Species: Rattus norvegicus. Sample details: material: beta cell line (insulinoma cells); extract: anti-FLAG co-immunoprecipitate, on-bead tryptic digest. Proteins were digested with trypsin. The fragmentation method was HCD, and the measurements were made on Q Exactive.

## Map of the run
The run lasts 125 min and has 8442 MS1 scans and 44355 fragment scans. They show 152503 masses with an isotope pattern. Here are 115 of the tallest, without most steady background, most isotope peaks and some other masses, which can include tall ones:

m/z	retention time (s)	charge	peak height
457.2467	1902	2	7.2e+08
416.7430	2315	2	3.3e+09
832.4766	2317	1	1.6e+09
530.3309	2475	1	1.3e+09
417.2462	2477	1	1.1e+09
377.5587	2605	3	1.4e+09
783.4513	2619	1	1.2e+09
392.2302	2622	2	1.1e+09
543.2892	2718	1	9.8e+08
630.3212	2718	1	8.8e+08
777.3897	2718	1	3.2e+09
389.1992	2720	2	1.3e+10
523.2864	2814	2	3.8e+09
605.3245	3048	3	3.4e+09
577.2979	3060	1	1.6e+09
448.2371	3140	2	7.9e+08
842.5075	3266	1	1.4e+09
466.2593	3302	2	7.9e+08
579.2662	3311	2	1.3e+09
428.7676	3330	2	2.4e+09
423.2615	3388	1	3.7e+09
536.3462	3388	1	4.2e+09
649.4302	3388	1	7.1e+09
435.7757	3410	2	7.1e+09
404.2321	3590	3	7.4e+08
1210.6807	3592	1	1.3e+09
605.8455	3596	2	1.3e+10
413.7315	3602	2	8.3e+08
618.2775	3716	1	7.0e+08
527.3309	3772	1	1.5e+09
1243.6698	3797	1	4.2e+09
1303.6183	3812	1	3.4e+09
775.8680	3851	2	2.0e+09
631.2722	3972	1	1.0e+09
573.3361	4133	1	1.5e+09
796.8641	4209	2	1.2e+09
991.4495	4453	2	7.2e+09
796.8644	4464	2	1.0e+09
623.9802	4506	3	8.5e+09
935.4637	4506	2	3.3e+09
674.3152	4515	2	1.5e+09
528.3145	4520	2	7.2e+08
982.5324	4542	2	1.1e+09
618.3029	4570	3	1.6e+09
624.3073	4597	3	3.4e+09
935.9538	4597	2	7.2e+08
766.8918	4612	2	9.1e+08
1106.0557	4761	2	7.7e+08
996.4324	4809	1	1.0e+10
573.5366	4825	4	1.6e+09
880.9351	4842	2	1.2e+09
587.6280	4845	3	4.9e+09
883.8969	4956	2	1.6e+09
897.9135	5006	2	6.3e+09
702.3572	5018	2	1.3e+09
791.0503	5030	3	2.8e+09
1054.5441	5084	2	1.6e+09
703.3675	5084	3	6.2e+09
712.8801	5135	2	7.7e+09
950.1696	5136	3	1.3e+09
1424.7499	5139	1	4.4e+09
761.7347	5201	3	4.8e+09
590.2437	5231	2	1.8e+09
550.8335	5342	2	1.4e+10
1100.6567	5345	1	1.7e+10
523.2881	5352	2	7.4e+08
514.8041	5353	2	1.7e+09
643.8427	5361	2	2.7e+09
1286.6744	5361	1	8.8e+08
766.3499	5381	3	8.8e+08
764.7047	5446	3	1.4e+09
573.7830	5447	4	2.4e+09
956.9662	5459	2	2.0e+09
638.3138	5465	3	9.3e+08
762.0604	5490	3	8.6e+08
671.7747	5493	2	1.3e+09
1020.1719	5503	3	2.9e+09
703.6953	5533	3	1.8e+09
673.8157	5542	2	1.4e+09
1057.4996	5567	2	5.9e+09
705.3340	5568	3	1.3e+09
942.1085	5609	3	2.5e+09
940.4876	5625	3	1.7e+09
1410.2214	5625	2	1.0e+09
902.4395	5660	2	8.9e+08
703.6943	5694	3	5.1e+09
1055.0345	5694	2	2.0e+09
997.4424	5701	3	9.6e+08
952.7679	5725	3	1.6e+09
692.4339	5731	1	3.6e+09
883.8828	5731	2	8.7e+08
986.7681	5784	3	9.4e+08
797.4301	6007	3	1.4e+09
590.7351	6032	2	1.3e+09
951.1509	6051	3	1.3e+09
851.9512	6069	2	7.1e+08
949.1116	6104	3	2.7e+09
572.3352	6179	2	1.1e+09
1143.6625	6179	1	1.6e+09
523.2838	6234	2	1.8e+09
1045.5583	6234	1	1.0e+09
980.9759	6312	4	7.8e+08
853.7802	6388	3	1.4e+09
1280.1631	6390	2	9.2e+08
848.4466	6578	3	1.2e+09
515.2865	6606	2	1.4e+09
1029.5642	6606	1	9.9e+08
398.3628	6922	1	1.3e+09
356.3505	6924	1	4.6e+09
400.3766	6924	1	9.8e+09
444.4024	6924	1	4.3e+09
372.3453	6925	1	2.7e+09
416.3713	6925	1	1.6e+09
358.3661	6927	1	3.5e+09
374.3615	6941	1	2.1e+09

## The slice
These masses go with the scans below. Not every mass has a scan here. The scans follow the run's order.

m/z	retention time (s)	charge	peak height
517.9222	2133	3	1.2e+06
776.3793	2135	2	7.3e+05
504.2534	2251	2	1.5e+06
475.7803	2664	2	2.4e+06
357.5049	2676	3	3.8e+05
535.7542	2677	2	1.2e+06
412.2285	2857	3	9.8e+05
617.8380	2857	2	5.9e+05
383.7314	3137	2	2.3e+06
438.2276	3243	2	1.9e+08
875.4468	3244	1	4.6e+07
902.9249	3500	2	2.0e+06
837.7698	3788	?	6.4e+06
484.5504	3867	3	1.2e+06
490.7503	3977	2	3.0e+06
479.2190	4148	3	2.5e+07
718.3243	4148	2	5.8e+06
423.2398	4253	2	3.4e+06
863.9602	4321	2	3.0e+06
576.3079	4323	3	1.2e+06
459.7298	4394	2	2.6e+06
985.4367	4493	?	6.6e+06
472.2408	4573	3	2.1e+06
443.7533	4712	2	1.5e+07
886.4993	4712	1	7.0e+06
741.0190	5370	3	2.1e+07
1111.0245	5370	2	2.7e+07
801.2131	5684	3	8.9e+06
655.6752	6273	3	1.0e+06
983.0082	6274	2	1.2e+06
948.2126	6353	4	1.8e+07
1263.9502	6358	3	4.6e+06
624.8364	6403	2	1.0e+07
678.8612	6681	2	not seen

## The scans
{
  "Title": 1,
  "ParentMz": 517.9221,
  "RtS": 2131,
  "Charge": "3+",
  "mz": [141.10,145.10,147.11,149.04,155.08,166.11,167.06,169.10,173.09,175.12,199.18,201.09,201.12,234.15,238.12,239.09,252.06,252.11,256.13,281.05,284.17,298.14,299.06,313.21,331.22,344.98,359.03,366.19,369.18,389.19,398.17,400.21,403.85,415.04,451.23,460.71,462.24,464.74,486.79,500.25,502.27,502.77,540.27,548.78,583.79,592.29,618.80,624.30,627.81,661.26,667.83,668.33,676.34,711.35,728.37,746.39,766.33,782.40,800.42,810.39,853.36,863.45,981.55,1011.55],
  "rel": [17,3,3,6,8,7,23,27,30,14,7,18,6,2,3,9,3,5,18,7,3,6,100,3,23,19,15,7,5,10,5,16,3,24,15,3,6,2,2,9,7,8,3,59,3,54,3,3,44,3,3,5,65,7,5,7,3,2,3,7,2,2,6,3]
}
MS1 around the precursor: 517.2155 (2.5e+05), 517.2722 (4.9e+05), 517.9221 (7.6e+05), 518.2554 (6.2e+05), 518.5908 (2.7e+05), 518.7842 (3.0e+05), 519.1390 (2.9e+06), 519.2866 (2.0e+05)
Assignments: 175.12 -> y1 +R, 331.22 -> y2 +R, 166.11 -> y2^2, 728.37 -> y6, 400.21 -> y7^2 +A, 464.74 -> y8^2 +E, 500.25 -> y9^2 +A, 548.78 -> y10^2 +P, 592.29 -> y11^2 +S, 627.81 -> y12^2 +A, 676.34 -> y13^2 +P, 451.23 -> y13^3, 201.09 -> b2 +AE, 298.14 -> b3 +P, 369.18 -> b4 +A, 624.30 -> b7 +SPA, 313.21 -> y2-H2O, 711.35 -> y6-NH3, 782.40 -> y7-NH3, 583.79 -> y11-NH3^2, 618.80 -> y12-H2O^2, 667.83 -> y13-NH3^2, 173.09 -> a2, 141.10 -> int(PA-CO), 169.10 -> int(PA), 238.12 -> int(PAS-H2O), 256.13 -> int(PAS), 398.17 -> int(PQGD)
ID: AEPASPAEAPQGDRR, 0.99

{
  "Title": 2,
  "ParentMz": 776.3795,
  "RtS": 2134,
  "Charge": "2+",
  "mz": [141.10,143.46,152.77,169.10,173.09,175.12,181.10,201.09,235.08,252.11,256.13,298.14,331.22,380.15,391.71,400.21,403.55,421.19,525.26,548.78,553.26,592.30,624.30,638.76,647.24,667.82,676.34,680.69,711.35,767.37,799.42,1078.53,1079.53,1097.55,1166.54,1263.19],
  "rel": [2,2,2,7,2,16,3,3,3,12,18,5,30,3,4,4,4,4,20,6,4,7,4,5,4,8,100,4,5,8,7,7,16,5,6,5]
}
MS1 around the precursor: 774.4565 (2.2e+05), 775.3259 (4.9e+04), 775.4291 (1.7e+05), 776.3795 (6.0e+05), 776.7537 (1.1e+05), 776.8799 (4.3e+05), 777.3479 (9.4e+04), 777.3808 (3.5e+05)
The same neutral mass as scan 1, in a different charge state and at about the same time. Shared peaks include that scan's b3, b7, y1, y2, y7^2, y10^2, y11^2 and y13^2.
Assignments: 175.12 -> y1 +R, 331.22 -> y2 +R, 799.42 -> y7, 400.21 -> y7^2, 548.78 -> y10^2 +PAE, 592.30 -> y11^2 +S, 676.34 -> y13^2 +PA, 201.09 -> b2 +AE, 298.14 -> b3 +P, 553.26 -> b6 +ASP, 624.30 -> b7 +A, 711.35 -> y6-NH3, 1078.53 -> y10-H2O, 1079.53 -> y10-NH3, 1166.54 -> y11-NH3, 667.82 -> y13-NH3^2, 173.09 -> a2, 767.37 -> precursor-H2O^2, 141.10 -> int(PA-CO), 169.10 -> int(PA), 256.13 -> int(PAS)
ID: AEPASPAEAPQGDRR, 0.99

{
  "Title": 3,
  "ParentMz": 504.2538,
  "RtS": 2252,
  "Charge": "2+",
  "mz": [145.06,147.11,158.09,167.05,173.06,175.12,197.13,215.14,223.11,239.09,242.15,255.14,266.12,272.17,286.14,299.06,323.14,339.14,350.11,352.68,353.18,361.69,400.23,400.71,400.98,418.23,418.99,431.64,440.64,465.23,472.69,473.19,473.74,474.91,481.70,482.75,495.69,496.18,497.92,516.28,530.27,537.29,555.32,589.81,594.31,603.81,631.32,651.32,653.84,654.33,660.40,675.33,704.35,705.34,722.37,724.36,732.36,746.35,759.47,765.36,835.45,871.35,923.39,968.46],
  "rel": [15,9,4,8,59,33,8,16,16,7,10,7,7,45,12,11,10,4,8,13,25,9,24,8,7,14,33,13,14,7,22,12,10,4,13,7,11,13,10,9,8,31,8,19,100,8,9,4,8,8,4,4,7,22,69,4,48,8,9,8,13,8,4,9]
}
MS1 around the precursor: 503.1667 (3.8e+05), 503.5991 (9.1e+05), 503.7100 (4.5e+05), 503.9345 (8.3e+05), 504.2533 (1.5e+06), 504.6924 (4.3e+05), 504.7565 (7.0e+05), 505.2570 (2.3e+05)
Assignments: 175.12 -> y1 +R, 272.17 -> y2 +P, 400.23 -> y3 +Q, 537.29 -> y4 +H, 594.31 -> y5 +G, 722.37 -> y6 +Q, 361.69 -> y6^2, 835.45 -> y7 +I, 418.23 -> y7^2, 173.06 -> b1 +[Carbamyl]-E, 286.14 -> b2 +I, 158.09 -> y1-NH3, 255.14 -> y2-NH3, 705.34 -> y6-NH3, 353.18 -> y6-NH3^2, 145.06 -> a1, 242.15 -> int(IQ), 266.12 -> int(HQ), 323.14 -> int(QGH)
ID: [Carbamyl]-EIQGHQPR, 0.90

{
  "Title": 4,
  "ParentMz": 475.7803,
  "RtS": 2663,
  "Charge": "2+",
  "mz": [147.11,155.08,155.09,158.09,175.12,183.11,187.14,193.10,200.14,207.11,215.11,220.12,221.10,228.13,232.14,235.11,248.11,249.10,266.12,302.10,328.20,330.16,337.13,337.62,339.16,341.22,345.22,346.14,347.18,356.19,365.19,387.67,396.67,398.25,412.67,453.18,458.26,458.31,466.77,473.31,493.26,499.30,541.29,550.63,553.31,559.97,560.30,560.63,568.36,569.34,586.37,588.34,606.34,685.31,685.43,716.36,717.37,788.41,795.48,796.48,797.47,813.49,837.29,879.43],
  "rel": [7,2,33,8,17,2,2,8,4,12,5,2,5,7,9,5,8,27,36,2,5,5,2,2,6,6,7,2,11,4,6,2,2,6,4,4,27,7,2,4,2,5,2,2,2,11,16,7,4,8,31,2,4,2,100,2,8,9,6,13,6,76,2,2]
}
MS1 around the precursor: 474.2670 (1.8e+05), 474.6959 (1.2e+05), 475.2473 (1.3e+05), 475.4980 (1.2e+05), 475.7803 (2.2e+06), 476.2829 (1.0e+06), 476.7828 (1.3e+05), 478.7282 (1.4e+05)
Assignments: 175.12 -> y1 +R, 232.14 -> y2 +G, 345.22 -> y3 +L, 458.31 -> y4 +L, 586.37 -> y5 +Q, 685.43 -> y6 +V, 813.49 -> y7 +Q, 266.12 -> b2 +HQ, 365.19 -> b3 +V, 493.26 -> b4 +Q, 606.34 -> b5 +L, 158.09 -> y1-NH3, 215.11 -> y2-NH3, 328.20 -> y3-NH3, 569.34 -> y5-NH3, 248.11 -> b2-H2O, 249.10 -> b2-NH3, 347.18 -> b3-H2O, 466.77 -> precursor-H2O^2, 200.14 -> int(QV-CO), 228.13 -> int(QV), 341.22 -> int(VQL), 356.19 -> int(QVQ)
ID: HQVQLLGR, 0.99

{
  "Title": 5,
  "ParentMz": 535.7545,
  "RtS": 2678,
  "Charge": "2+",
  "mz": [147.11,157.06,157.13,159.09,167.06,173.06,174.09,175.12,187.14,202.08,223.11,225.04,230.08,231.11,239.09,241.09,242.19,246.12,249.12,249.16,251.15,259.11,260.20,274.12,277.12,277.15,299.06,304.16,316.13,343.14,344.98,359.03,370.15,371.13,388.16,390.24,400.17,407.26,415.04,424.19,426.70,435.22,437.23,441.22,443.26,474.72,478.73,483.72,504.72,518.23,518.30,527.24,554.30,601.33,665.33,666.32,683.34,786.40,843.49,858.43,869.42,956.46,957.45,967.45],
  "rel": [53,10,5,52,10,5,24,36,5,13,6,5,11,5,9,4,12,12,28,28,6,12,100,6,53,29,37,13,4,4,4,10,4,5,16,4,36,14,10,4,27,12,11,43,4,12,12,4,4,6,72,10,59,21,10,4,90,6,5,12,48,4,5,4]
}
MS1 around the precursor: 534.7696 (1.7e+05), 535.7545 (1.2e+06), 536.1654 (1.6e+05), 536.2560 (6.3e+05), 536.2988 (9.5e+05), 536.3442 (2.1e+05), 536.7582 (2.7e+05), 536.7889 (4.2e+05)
Assignments: 175.12 -> y1 +R, 304.16 -> y2 +E, 441.22 -> y3 +H, 554.30 -> y4 +L, 683.34 -> y5 +E, 869.42 -> y6 +W, 435.22 -> y6^2, 956.46 -> y7 +S, 478.73 -> y7^2, 202.08 -> b2 +NS, 388.16 -> b3 +W, 424.19 -> y3-NH3, 665.33 -> y5-H2O, 666.32 -> y5-NH3, 426.70 -> y6-NH3^2, 370.15 -> b3-H2O, 371.13 -> b3-NH3, 174.09 -> a2, 527.24 -> precursor-NH3^2, 246.12 -> int(SW-CO), 251.15 -> int(LH), 274.12 -> int(SW), 316.13 -> int(WE), 159.09 -> imm W
ID: NSWELHER, 0.99

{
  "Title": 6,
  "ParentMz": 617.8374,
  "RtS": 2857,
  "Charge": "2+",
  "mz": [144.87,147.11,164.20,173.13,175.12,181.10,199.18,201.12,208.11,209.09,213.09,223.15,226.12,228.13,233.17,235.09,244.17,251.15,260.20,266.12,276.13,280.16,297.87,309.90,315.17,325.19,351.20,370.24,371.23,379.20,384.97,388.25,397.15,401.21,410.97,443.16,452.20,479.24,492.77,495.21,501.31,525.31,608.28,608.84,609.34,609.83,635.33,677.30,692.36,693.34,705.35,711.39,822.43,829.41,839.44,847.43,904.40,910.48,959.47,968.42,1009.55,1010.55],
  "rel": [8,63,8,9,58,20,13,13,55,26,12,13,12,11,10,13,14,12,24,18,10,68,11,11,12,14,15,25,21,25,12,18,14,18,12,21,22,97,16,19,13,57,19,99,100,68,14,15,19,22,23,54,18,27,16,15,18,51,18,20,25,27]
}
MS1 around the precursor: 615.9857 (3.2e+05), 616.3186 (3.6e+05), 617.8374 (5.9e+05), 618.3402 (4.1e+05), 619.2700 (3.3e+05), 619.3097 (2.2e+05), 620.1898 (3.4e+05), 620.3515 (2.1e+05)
Assignments: 147.11 -> y1 +K, 260.20 -> y2 +L, 388.25 -> y3 +Q, 525.31 -> y4 +H, 711.39 -> y5 +W, 839.44 -> y6 +Q, 910.48 -> y7 +A, 1009.55 -> y8 +V, 226.12 -> b2 +QP, 325.19 -> b3 +V, 847.43 -> b7, 370.24 -> y3-H2O, 371.23 -> y3-NH3, 822.43 -> y6-NH3, 208.11 -> b2-H2O, 209.09 -> b2-NH3, 379.20 -> b4-NH3, 692.36 -> b6-H2O, 693.34 -> b6-NH3, 829.41 -> b7-H2O, 479.24 -> b8-H2O^2, 608.84 -> precursor-H2O^2, 266.12 -> int(HQ), 452.20 -> int(QWH), 609.34 -> precursor-H2O^2 isotope, 1010.55 -> y8 isotope
ID: QPVAQWHQLK, 0.99

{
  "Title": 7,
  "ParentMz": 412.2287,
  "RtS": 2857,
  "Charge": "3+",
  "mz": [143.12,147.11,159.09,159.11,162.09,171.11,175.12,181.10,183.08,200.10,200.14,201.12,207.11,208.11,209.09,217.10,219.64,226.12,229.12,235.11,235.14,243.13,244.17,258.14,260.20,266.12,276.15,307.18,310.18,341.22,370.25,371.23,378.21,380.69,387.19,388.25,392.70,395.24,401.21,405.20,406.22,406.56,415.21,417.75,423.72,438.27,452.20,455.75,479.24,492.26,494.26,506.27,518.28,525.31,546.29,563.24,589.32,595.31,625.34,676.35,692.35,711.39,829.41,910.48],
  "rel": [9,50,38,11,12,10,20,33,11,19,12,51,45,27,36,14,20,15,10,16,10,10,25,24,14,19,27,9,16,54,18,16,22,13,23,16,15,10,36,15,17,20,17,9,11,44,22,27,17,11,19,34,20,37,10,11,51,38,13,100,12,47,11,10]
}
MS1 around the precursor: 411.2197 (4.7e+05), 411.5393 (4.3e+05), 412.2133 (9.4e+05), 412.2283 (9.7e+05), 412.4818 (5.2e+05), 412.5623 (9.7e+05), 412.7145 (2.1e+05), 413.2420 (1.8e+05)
Same neutral mass as scan 6, at another charge and at about the same time. Recurring here: that scan's b2, y1, y2, y3, y4, y5 and y7.
Assignments: 147.11 -> y1 +K, 260.20 -> y2 +L, 388.25 -> y3 +Q, 525.31 -> y4 +H, 711.39 -> y5 +W, 910.48 -> y7 +AQ, 455.75 -> y7^2, 226.12 -> b2 +QP, 370.25 -> y3-H2O, 371.23 -> y3-NH3, 208.11 -> b2-H2O, 209.09 -> b2-NH3, 307.18 -> b3-H2O, 378.21 -> b4-H2O, 506.27 -> b5-H2O, 692.35 -> b6-H2O, 829.41 -> b7-H2O, 415.21 -> b7-H2O^2, 479.24 -> b8-H2O^2, 406.22 -> precursor-H2O^3, 452.20 -> int(QWH), 159.09 -> imm W, 406.56 -> precursor-H2O^3 isotope
ID: QPVAQWHQLK, 0.99

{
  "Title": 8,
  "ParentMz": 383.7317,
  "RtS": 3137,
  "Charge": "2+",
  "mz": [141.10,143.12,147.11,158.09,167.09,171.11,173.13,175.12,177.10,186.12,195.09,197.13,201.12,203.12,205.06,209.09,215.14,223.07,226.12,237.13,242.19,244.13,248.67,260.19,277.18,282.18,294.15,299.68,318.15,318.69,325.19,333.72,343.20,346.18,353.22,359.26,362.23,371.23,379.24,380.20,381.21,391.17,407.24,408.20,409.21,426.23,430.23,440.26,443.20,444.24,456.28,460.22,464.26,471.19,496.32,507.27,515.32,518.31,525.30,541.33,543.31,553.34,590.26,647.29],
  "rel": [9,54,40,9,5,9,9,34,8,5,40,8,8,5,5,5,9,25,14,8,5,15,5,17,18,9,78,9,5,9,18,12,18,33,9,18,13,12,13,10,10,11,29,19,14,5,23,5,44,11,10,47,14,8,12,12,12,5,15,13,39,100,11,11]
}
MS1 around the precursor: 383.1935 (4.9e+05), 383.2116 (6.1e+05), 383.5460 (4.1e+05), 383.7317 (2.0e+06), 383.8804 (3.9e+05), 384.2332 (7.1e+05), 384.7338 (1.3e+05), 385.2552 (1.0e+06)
Assignments: 147.11 -> y1 +K, 260.19 -> y2 +I, 359.26 -> y3 +V, 496.32 -> y4 +H, 248.67 -> y4^2, 553.34 -> y5 +G, 277.18 -> y5^2, 333.72 -> y6^2 +I, 408.20 -> b4, 507.27 -> b5 +V, 242.19 -> y2-H2O, 186.12 -> a2, 380.20 -> a4, 294.15 -> int(GHV), 407.24 -> int(IGHV)
ID: [Carbamyl]-GIGHVIK, 0.85

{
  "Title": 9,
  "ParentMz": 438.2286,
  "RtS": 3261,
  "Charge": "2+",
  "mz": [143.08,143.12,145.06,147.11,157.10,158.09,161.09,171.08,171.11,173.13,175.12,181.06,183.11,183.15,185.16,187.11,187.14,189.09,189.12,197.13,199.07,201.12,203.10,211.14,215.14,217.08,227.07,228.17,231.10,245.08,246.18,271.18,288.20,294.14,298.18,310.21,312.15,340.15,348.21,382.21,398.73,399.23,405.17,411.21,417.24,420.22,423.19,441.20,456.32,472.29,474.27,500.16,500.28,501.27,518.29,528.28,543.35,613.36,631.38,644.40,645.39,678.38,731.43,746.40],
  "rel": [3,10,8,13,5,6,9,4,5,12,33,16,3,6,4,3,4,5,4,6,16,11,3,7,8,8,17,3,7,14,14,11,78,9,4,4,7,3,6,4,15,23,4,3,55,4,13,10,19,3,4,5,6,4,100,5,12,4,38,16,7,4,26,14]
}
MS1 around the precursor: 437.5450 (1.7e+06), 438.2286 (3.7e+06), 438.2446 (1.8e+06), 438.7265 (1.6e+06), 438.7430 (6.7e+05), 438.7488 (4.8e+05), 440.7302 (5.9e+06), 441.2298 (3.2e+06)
Assignments: 175.12 -> y1 +R, 288.20 -> y2 +I, 417.24 -> y3 +E, 518.29 -> y4 +T, 631.38 -> y5 +L, 746.40 -> y6 +D, 245.08 -> b2 +ED, 158.09 -> y1-NH3, 271.18 -> y2-NH3, 399.23 -> y3-H2O, 500.28 -> y4-H2O, 501.27 -> y4-NH3, 613.36 -> y5-H2O, 227.07 -> b2-H2O, 340.15 -> b3-H2O, 441.20 -> b4-H2O, 217.08 -> a2, 187.14 -> int(LT-CO), 197.13 -> int(LT-H2O), 203.10 -> int(TE-CO), 215.14 -> int(LT), 231.10 -> int(TE)
ID: EDLTEIR, 0.99

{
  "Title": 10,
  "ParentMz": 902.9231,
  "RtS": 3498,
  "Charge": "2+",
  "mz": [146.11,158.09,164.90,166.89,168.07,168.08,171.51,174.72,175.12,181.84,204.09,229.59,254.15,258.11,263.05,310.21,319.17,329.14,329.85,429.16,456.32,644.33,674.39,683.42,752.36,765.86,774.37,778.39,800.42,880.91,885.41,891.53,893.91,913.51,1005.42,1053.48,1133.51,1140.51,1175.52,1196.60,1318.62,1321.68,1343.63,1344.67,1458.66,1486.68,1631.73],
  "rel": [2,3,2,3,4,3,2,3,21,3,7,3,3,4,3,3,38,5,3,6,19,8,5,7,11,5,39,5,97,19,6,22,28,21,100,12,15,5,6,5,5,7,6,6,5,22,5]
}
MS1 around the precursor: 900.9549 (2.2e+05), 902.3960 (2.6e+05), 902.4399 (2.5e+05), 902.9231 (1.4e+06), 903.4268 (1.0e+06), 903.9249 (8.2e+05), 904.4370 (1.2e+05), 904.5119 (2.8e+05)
Assignments: none made
ID: unknown

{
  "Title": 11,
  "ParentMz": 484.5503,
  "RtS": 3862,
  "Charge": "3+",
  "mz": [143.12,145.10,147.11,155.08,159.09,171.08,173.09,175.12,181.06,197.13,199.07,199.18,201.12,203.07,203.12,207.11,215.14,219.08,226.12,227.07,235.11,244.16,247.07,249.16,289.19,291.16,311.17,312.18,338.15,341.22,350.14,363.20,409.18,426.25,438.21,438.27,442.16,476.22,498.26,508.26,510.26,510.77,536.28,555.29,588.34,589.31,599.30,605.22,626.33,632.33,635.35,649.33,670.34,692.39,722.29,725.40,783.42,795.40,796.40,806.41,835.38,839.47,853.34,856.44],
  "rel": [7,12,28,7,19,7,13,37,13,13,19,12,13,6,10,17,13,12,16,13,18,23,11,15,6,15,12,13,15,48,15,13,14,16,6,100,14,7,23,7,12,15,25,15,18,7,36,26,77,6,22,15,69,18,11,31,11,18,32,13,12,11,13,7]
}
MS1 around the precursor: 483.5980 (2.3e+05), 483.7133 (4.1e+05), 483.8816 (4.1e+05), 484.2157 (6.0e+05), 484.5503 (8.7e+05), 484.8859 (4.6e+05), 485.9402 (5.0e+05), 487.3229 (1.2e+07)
Assignments: 175.12 -> y1 +R, 312.18 -> y2 +H, 498.26 -> y3 +W, 599.30 -> y4 +T, 670.34 -> y5 +A, 783.42 -> y6 +L, 853.34 -> b8, 442.16 -> b5-CH4SO, 605.22 -> b6-CH4SO, 159.09 -> imm W
ID: M[Oxidation]GDADYLATWHR, 0.99

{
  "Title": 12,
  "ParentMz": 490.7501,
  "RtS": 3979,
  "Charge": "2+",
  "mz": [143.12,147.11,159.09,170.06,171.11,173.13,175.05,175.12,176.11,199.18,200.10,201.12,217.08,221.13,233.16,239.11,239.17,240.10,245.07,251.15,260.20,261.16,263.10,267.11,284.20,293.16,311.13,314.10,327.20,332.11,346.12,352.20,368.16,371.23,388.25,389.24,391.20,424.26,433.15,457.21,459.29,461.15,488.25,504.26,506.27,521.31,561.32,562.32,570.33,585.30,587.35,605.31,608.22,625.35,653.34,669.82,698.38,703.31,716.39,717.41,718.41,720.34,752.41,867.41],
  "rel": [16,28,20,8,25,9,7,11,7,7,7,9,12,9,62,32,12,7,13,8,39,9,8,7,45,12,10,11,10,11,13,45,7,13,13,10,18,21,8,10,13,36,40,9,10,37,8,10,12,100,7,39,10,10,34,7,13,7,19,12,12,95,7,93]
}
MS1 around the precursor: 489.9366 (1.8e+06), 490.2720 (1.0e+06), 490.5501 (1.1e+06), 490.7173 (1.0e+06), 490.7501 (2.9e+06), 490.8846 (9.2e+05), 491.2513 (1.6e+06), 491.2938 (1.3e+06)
Assignments: 147.11 -> y1 +K, 260.20 -> y2 +L, 389.24 -> y3 +E, 504.26 -> y4 +D, 605.31 -> y5 +T, 720.34 -> y6 +D, 867.41 -> y7 +F, 261.16 -> b2 +IF, 371.23 -> y3-H2O, 703.31 -> y6-NH3, 233.16 -> a2, 314.10 -> int(DTD-H2O), 332.11 -> int(DTD), 346.12 -> int(TDE), 461.15 -> int(DTDE)
ID: IFDTDELK, 0.99

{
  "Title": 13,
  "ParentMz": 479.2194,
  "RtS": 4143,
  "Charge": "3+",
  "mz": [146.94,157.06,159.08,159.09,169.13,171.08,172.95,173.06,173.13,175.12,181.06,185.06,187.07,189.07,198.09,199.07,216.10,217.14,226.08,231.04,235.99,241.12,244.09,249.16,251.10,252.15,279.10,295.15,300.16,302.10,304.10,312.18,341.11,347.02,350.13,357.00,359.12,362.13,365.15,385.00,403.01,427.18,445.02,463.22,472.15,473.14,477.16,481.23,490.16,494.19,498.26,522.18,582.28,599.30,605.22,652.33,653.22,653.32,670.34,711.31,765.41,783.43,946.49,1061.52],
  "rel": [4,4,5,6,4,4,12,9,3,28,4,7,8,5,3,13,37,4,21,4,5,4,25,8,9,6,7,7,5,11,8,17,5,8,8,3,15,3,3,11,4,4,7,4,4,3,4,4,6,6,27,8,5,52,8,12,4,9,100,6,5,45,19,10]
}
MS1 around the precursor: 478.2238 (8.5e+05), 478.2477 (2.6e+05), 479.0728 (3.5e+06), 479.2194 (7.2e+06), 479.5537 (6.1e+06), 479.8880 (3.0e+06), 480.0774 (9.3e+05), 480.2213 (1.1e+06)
Relative to scan 11, the neutral mass is about 15.99 Da lighter. Recurring here: that scan's y1, y2, y3, y4, y5 and y6.
Assignments: 175.12 -> y1 +R, 312.18 -> y2 +H, 498.26 -> y3 +W, 599.30 -> y4 +T, 300.16 -> y4^2, 670.34 -> y5 +A, 783.43 -> y6 +L, 946.49 -> y7 +Y, 1061.52 -> y8 +D, 189.07 -> b2 +MG, 304.10 -> b3 +D, 490.16 -> b5 +AD, 653.22 -> b6 +Y, 295.15 -> y2-NH3, 481.23 -> y3-NH3, 241.12 -> y3-NH3^2, 582.28 -> y4-NH3, 652.33 -> y5-H2O, 653.32 -> y5-NH3, 765.41 -> y6-H2O, 472.15 -> b5-H2O, 159.08 -> int(DA-CO), 173.06 -> int(GD), 187.07 -> int(DA), 244.09 -> int(GDA), 251.10 -> int(DY-CO), 279.10 -> int(DY), 302.10 -> int(DAD), 350.13 -> int(ADY), 359.12 -> int(GDAD), 463.22 -> int(ADYL), 159.09 -> imm W
ID: MGDADYLATWHR, 0.99

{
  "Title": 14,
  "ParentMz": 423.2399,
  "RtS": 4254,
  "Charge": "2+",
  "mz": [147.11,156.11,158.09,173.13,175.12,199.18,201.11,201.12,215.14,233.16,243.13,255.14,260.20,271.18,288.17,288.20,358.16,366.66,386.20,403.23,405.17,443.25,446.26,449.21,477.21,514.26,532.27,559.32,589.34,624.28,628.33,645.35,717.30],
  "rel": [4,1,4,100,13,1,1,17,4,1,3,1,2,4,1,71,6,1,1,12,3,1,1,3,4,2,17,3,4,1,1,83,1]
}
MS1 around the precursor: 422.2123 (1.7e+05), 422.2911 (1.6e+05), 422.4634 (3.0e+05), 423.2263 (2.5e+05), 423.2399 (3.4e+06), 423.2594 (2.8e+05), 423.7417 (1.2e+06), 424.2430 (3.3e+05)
Assignments: 175.12 -> y1 +R, 288.20 -> y2 +L, 403.23 -> y3 +D, 532.27 -> y4 +E, 645.35 -> y5 +L, 201.12 -> b2 +SI, 443.25 -> b4 +LE, 158.09 -> y1-NH3, 271.18 -> y2-NH3, 386.20 -> y3-NH3, 514.26 -> y4-H2O, 628.33 -> y5-NH3, 173.13 -> a2, 215.14 -> int(LE-CO), 243.13 -> int(LE), 358.16 -> int(LED)
ID: SILEDLR, 0.70; else SIIEDLR, 0.25

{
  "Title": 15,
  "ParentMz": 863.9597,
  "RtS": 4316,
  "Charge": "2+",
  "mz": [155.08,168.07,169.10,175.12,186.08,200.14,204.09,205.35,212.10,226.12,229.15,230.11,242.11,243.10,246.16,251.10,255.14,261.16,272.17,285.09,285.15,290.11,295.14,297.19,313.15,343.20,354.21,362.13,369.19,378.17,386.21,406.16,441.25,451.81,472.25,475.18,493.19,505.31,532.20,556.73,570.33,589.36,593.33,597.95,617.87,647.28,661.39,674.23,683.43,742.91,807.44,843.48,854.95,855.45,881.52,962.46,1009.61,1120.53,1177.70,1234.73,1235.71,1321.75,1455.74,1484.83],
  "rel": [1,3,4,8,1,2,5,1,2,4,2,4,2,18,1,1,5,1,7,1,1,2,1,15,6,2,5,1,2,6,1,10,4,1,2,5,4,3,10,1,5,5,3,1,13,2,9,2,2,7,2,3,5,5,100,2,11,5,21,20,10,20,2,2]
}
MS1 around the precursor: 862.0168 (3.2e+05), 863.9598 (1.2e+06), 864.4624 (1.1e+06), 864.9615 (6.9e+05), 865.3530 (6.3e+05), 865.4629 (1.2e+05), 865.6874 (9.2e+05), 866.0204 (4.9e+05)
Assignments: 175.12 -> y1 +R, 272.17 -> y2 +P, 386.21 -> y3 +N, 570.33 -> y5 +AL, 683.43 -> y6 +L, 881.52 -> y8 +PT, 1009.61 -> y9 +K, 505.31 -> y9^2, 1177.70 -> y11 +PA, 589.36 -> y11^2, 1234.73 -> y12 +G, 617.87 -> y12^2, 1321.75 -> y13 +S, 661.39 -> y13^2, 1484.83 -> y14 +Y, 742.91 -> y14^2, 807.44 -> y15^2 +E, 243.10 -> b2 +[Acetyl]-AE, 406.16 -> b3 +Y, 493.19 -> b4 +S, 647.28 -> b6 +GP, 1455.74 -> b14, 255.14 -> y2-NH3, 369.19 -> y3-NH3, 475.18 -> b4-H2O, 532.20 -> b5-H2O, 378.17 -> a3, 854.95 -> precursor-H2O^2, 855.45 -> precursor-NH3^2, 155.08 -> int(GP), 169.10 -> int(PA), 200.14 -> int(AK), 212.10 -> int(NP), 226.12 -> int(GPA), 242.11 -> int(SGP), 251.10 -> int(YS), 297.19 -> int(PAK), 313.15 -> int(SGPA), 354.21 -> int(GPAK)
ID: [Acetyl]-AEYSGPAKPTLALNPR, 0.99

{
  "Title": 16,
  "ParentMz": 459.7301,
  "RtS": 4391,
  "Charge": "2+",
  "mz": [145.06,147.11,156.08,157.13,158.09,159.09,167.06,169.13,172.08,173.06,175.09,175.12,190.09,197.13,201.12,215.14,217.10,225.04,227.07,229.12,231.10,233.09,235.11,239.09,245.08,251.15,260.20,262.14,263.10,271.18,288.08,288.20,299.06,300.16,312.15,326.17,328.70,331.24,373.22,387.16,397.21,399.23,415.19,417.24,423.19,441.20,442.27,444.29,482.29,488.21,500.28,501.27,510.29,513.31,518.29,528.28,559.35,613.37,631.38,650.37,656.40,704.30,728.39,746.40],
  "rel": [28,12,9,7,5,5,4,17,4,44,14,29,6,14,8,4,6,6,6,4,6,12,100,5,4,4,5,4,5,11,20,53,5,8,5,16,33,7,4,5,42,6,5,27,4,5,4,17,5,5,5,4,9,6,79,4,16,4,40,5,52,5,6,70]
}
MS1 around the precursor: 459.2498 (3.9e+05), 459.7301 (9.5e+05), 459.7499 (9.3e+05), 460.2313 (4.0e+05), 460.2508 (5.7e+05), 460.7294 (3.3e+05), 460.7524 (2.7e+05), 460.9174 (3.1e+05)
Compared with scan 9, the neutral mass is about 43.00 Da heavier. Shared peaks include scan 9's y1, y2, y3, y4, y5 and y6. Shifted by that mass: that scan's b2 to 288.08.
Assignments: 175.12 -> y1 +R, 288.20 -> y2 +I, 417.24 -> y3 +E, 518.29 -> y4 +T, 631.38 -> y5 +L, 746.40 -> y6 +D, 173.06 -> b1 +[Carbamyl]-E, 288.08 -> b2 +D, 158.09 -> y1-NH3, 271.18 -> y2-NH3, 399.23 -> y3-H2O, 500.28 -> y4-H2O, 501.27 -> y4-NH3, 613.37 -> y5-H2O, 728.39 -> y6-H2O, 145.06 -> a1, 197.13 -> int(LT-H2O), 201.12 -> int(DL-CO), 215.14 -> int(LT), 229.12 -> int(DL), 231.10 -> int(TE)
ID: [Carbamyl]-EDLTEIR, 0.90

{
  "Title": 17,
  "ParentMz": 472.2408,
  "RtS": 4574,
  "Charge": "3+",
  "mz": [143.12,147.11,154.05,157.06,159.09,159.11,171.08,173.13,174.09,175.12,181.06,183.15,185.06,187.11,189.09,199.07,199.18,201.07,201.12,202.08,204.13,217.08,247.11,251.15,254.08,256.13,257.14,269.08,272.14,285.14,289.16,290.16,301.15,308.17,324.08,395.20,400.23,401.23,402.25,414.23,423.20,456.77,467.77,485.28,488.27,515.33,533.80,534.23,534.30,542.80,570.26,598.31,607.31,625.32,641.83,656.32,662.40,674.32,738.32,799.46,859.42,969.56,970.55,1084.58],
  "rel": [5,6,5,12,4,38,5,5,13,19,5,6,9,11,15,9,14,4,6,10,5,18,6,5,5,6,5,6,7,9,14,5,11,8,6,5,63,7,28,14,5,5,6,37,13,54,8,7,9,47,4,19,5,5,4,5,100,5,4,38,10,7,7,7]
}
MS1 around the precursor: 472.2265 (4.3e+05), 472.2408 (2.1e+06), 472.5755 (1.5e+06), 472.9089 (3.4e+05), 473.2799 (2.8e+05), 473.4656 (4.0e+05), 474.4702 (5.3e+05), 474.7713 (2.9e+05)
Assignments: 175.12 -> y1 +R, 289.16 -> y2 +N, 402.25 -> y3 +L, 515.33 -> y4 +L, 662.40 -> y5 +F, 799.46 -> y6 +H, 400.23 -> y6^2, 456.77 -> y7^2 +I, 969.56 -> y8 +G, 485.28 -> y8^2, 1084.58 -> y9 +N[Deamidated], 542.80 -> y9^2, 607.31 -> y10^2 +E, 202.08 -> b2 +NS, 272.14 -> y2-NH3, 598.31 -> y10-H2O^2, 641.83 -> y11-H2O^2, 185.06 -> b2-NH3, 174.09 -> a2, 189.09 -> int(SE-CO), 199.07 -> int(SE-H2O), 217.08 -> int(SE), 251.15 -> int(IH), 257.14 -> int(HF-CO), 285.14 -> int(HF), 308.17 -> int(GIH), 423.20 -> int(N[Deamidated]GIH)
ID: NSEN[Deamidated]GIHFLLNR, 0.99

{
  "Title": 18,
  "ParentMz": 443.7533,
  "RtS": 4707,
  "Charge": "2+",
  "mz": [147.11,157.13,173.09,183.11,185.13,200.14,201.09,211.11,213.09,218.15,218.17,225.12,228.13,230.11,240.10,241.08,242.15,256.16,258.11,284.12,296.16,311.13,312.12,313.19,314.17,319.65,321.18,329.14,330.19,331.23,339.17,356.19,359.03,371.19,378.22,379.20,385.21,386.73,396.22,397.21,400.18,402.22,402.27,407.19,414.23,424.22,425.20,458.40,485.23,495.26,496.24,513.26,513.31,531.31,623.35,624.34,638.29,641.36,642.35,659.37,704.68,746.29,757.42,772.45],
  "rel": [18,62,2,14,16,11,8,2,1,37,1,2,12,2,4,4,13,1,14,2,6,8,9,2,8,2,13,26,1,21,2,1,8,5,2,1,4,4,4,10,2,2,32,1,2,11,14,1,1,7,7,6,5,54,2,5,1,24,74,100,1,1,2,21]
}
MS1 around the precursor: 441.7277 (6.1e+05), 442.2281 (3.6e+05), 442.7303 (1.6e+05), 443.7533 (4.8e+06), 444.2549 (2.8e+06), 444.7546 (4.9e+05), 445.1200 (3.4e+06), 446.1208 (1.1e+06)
Assignments: 147.11 -> y1 +K, 218.15 -> y2 +A, 331.23 -> y3 +L, 402.27 -> y4 +A, 531.31 -> y5 +E, 659.37 -> y6 +Q, 330.19 -> y6^2, 772.45 -> y7 +I, 386.73 -> y7^2, 228.13 -> b2 +[Carbamyl]-AI, 485.23 -> b4 +QE, 641.36 -> y6-H2O, 642.35 -> y6-NH3, 321.18 -> y6-H2O^2, 378.22 -> y7-NH3^2, 339.17 -> b3-NH3, 200.14 -> a2, 157.13 -> int(AL-CO), 173.09 -> int(EA-CO), 185.13 -> int(AL), 201.09 -> int(EA), 230.11 -> int(QE-CO), 240.10 -> int(QE-H2O), 242.15 -> int(IQ), 256.16 -> int(ALA), 258.11 -> int(QE), 296.16 -> int(EAL-H2O), 311.13 -> int(QEA-H2O), 314.17 -> int(EAL), 329.14 -> int(QEA), 371.19 -> int(IQE), 385.21 -> int(EALA)
ID: [Carbamyl]-AIQEALAK, 0.85

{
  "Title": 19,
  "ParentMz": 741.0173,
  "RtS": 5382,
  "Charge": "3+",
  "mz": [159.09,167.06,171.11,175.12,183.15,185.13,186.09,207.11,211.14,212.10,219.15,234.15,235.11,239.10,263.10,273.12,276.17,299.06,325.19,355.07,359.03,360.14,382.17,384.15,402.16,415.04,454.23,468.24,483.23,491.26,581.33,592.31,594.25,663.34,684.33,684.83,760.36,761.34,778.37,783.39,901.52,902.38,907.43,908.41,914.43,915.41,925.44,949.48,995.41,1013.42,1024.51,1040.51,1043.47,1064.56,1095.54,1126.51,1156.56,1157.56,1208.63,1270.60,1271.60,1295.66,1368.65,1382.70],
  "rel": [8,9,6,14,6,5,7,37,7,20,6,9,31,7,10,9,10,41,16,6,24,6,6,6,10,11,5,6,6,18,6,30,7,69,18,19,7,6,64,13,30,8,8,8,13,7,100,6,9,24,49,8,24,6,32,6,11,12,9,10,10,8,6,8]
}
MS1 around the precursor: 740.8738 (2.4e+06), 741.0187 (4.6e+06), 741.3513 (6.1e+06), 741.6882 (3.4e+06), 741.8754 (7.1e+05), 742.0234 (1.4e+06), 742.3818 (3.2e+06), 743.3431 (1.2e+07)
Assignments: 175.12 -> y1 +R, 276.17 -> y2 +T, 491.26 -> y4 +NT, 592.31 -> y5 +T, 663.34 -> y6 +A, 778.37 -> y7 +D, 925.44 -> y8 +F, 1024.51 -> y9 +V, 1095.54 -> y10 +A, 1208.63 -> y11 +I, 235.11 -> b2 +AY, 382.17 -> b3 +F, 483.23 -> b4 +T, 1013.42 -> b9, 1126.51 -> b10 +I, 760.36 -> y7-H2O, 761.34 -> y7-NH3, 907.43 -> y8-H2O, 908.41 -> y8-NH3, 995.41 -> b9-H2O, 207.11 -> a2, 171.11 -> int(AV), 185.13 -> int(IA), 186.09 -> int(GQ), 263.10 -> int(FD), 273.12 -> int(SGQ), 360.14 -> int(TEE), 402.16 -> int(ESGQ)
ID: AYFTEESGQIAVFDATNTTR, 0.99

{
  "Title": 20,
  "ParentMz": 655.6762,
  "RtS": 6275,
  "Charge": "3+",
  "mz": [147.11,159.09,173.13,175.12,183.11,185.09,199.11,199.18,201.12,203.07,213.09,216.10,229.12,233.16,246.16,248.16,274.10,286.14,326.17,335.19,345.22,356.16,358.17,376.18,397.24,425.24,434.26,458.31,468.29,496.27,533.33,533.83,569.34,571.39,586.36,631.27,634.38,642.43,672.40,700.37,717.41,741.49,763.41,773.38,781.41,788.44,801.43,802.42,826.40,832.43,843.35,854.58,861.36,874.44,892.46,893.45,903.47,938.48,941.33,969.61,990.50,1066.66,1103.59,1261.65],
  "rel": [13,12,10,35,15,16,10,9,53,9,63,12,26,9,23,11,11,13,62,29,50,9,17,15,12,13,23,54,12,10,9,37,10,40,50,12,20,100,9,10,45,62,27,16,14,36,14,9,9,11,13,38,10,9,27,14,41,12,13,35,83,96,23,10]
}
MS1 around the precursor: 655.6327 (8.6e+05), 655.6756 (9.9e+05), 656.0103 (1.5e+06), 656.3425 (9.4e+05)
Assignments: 175.12 -> y1 +R, 246.16 -> y2 +A, 345.22 -> y3 +V, 458.31 -> y4 +L, 586.36 -> y5 +Q, 717.41 -> y6 +M, 788.44 -> y7 +A, 903.47 -> y8 +D, 990.50 -> y9 +S, 1103.59 -> y10 +I, 1261.65 -> y12 +SA, 229.12 -> b2 +EV, 376.18 -> b3 +F, 569.34 -> y5-NH3, 358.17 -> b3-H2O, 773.38 -> b7-H2O, 201.12 -> a2, 274.10 -> int(SDA)
ID: EVFLSQSAISDAMQLVAR, 0.99
Probably co-isolated: SGVPDLVALLAVR (2+), giving 571.39 -> y5, 642.43 -> y6, 741.49 -> y7, 854.58 -> y8, 969.61 -> y9, 1066.66 -> y10

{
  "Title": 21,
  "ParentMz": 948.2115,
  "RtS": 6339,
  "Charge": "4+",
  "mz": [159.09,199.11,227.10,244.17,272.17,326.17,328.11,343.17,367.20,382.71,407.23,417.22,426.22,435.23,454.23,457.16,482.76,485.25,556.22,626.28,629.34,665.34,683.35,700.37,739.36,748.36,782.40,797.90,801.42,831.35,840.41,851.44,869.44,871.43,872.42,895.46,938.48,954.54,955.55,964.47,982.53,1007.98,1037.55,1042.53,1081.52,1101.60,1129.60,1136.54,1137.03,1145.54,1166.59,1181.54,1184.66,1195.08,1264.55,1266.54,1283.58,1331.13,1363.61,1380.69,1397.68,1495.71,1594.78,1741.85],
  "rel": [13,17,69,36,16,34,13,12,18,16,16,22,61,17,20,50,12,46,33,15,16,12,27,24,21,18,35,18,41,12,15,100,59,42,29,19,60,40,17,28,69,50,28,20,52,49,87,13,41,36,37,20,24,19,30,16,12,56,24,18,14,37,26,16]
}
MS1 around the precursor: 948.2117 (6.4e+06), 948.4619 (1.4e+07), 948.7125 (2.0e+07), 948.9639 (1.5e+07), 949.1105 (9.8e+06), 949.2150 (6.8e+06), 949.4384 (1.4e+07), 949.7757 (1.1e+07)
Assignments: 272.17 -> y2 +PR, 629.34 -> y5 +QTQ, 700.37 -> y6 +A, 801.42 -> y7 +T, 938.48 -> y8 +H, 1037.55 -> y9 +V, 1166.59 -> y10 +E, 1380.69 -> y12 +DV, 1495.71 -> y13 +D, 748.36 -> y13^2, 1594.78 -> y14 +V, 797.90 -> y14^2, 1741.85 -> y15 +F, 871.43 -> y15^2, 964.47 -> y16^2 +W, 1007.98 -> y17^2 +S, 1081.52 -> y18^2 +F, 1145.54 -> y19^2 +Q, 1195.08 -> y20^2 +V, 872.42 -> y22^3 +PE, 683.35 -> y6-NH3, 739.36 -> y13-H2O^2, 1136.54 -> y19-H2O^2, 1137.03 -> y19-NH3^2, 1042.53 -> b10-H2O, 326.17 -> int(PEV), 328.11 -> int(DDP), 454.23 -> int(PEVQ), 457.16 -> int(DDPE), 159.09 -> imm W
ID: TCVVVDISKDDPEVQFSWFVDDVEVHTAQTQPR, 0.99

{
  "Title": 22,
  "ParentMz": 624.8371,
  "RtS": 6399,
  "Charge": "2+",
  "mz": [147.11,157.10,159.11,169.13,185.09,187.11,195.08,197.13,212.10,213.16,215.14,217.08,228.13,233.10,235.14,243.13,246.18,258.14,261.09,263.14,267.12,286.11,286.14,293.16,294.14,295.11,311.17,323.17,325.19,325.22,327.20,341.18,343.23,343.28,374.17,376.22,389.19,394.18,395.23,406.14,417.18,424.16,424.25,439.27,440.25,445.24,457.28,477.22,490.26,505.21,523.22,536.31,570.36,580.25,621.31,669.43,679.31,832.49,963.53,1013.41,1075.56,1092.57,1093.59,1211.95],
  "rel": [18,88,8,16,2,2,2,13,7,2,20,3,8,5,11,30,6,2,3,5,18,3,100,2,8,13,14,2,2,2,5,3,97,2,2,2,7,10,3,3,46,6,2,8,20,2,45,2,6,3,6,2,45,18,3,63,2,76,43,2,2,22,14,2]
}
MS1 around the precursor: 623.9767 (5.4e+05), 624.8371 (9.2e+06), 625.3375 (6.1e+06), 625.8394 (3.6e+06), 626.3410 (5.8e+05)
Assignments: 147.11 -> y1 +K, 246.18 -> y2 +V, 343.23 -> y3 +P, 457.28 -> y4 +N, 570.36 -> y5 +L, 669.43 -> y6 +V, 832.49 -> y7 +Y, 963.53 -> y8 +M, 1092.57 -> y9 +E, 157.10 -> b1 +[Carbamyl]-L, 286.14 -> b2 +E, 417.18 -> b3 +M, 580.25 -> b4 +Y, 679.31 -> b5 +V, 325.22 -> y3-H2O, 439.27 -> y4-H2O, 440.25 -> y4-NH3, 258.14 -> a2, 389.19 -> a3, 169.13 -> int(PV-CO), 197.13 -> int(PV), 212.10 -> int(NP), 213.16 -> int(VL), 228.13 -> int(LN), 233.10 -> int(EM-CO), 235.14 -> int(YV-CO), 261.09 -> int(EM), 263.14 -> int(YV), 267.12 -> int(MY-CO), 295.11 -> int(MY), 311.17 -> int(NPV), 325.19 -> int(LNP), 327.20 -> int(VLN), 394.18 -> int(MYV), 406.14 -> int(EMY-H2O), 424.16 -> int(EMY), 424.25 -> int(VLNP), 490.26 -> int(YVLN), 523.22 -> int(EMYV)
ID: [Carbamyl]-LEMYVLNPVK, 0.90

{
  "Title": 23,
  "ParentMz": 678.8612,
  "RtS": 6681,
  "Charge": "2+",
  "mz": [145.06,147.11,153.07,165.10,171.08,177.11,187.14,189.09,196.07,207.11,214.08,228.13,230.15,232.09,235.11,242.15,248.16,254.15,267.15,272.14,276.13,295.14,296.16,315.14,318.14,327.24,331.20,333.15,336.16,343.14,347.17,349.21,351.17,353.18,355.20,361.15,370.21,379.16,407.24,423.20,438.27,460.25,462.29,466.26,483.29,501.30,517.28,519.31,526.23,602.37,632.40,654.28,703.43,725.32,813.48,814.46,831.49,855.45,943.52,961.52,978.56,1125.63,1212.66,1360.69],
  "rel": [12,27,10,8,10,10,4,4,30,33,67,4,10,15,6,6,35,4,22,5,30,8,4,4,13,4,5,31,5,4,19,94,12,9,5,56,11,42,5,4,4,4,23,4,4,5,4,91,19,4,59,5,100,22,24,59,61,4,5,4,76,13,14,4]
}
Assignments: 147.11 -> y1 +K, 248.16 -> y2 +T, 349.21 -> y3 +T, 462.29 -> y4 +I, 519.31 -> y5 +G, 632.40 -> y6 +L, 703.43 -> y7 +A, 831.49 -> y8 +Q, 978.56 -> y9 +F, 1125.63 -> y10 +F, 1212.66 -> y11 +S, 145.06 -> b1 +[Carbamyl]-T, 232.09 -> b2 +S, 379.16 -> b3 +F, 526.23 -> b4 +F, 654.28 -> b5 +Q, 725.32 -> b6 +A, 230.15 -> y2-H2O, 331.20 -> y3-H2O, 501.30 -> y5-H2O, 813.48 -> y8-H2O, 814.46 -> y8-NH3, 407.24 -> y8-H2O^2, 961.52 -> y9-NH3, 214.08 -> b2-H2O, 361.15 -> b3-H2O, 351.17 -> a3, 207.11 -> int(SF-CO), 235.11 -> int(SF), 242.15 -> int(ALG), 267.15 -> int(FF-CO), 276.13 -> int(FQ), 295.14 -> int(FF), 347.17 -> int(FQA), 370.21 -> int(QALG), 423.20 -> int(FFQ), 460.25 -> int(FQAL)
ID: [Carbamyl]-TSFFQALGITTK, 0.90

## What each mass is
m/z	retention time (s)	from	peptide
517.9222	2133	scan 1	AEPASPAEAPQGDRR
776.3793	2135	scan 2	AEPASPAEAPQGDRR
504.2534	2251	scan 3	[Carbamyl]-EIQGHQPR
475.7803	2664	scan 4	HQVQLLGR
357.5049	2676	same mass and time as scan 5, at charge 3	NSWELHER
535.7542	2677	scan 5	NSWELHER
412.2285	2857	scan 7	QPVAQWHQLK
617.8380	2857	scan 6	QPVAQWHQLK
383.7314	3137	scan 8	[Carbamyl]-GIGHVIK
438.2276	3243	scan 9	EDLTEIR
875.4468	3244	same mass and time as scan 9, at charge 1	EDLTEIR
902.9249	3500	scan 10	unknown
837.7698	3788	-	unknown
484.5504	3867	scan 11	M[Oxidation]GDADYLATWHR
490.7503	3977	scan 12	IFDTDELK
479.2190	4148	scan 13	MGDADYLATWHR
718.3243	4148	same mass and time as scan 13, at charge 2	MGDADYLATWHR
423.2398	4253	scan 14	SILEDLR (I or L uncertain)
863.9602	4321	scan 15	[Acetyl]-AEYSGPAKPTLALNPR
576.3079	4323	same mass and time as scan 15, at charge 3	[Acetyl]-AEYSGPAKPTLALNPR
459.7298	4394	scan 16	[Carbamyl]-EDLTEIR
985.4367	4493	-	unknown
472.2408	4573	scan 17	NSEN[Deamidated]GIHFLLNR
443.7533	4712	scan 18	[Carbamyl]-AIQEALAK
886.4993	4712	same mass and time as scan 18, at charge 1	[Carbamyl]-AIQEALAK
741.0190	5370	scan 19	AYFTEESGQIAVFDATNTTR
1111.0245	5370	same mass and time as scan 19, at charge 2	AYFTEESGQIAVFDATNTTR
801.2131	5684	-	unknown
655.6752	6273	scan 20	EVFLSQSAISDAMQLVAR
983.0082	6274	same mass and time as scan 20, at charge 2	EVFLSQSAISDAMQLVAR
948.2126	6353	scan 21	TCVVVDISKDDPEVQFSWFVDDVEVHTAQTQPR
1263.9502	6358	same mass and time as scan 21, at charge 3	TCVVVDISKDDPEVQFSWFVDDVEVHTAQTQPR
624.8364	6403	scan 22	[Carbamyl]-LEMYVLNPVK
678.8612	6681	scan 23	[Carbamyl]-TSFFQALGITTK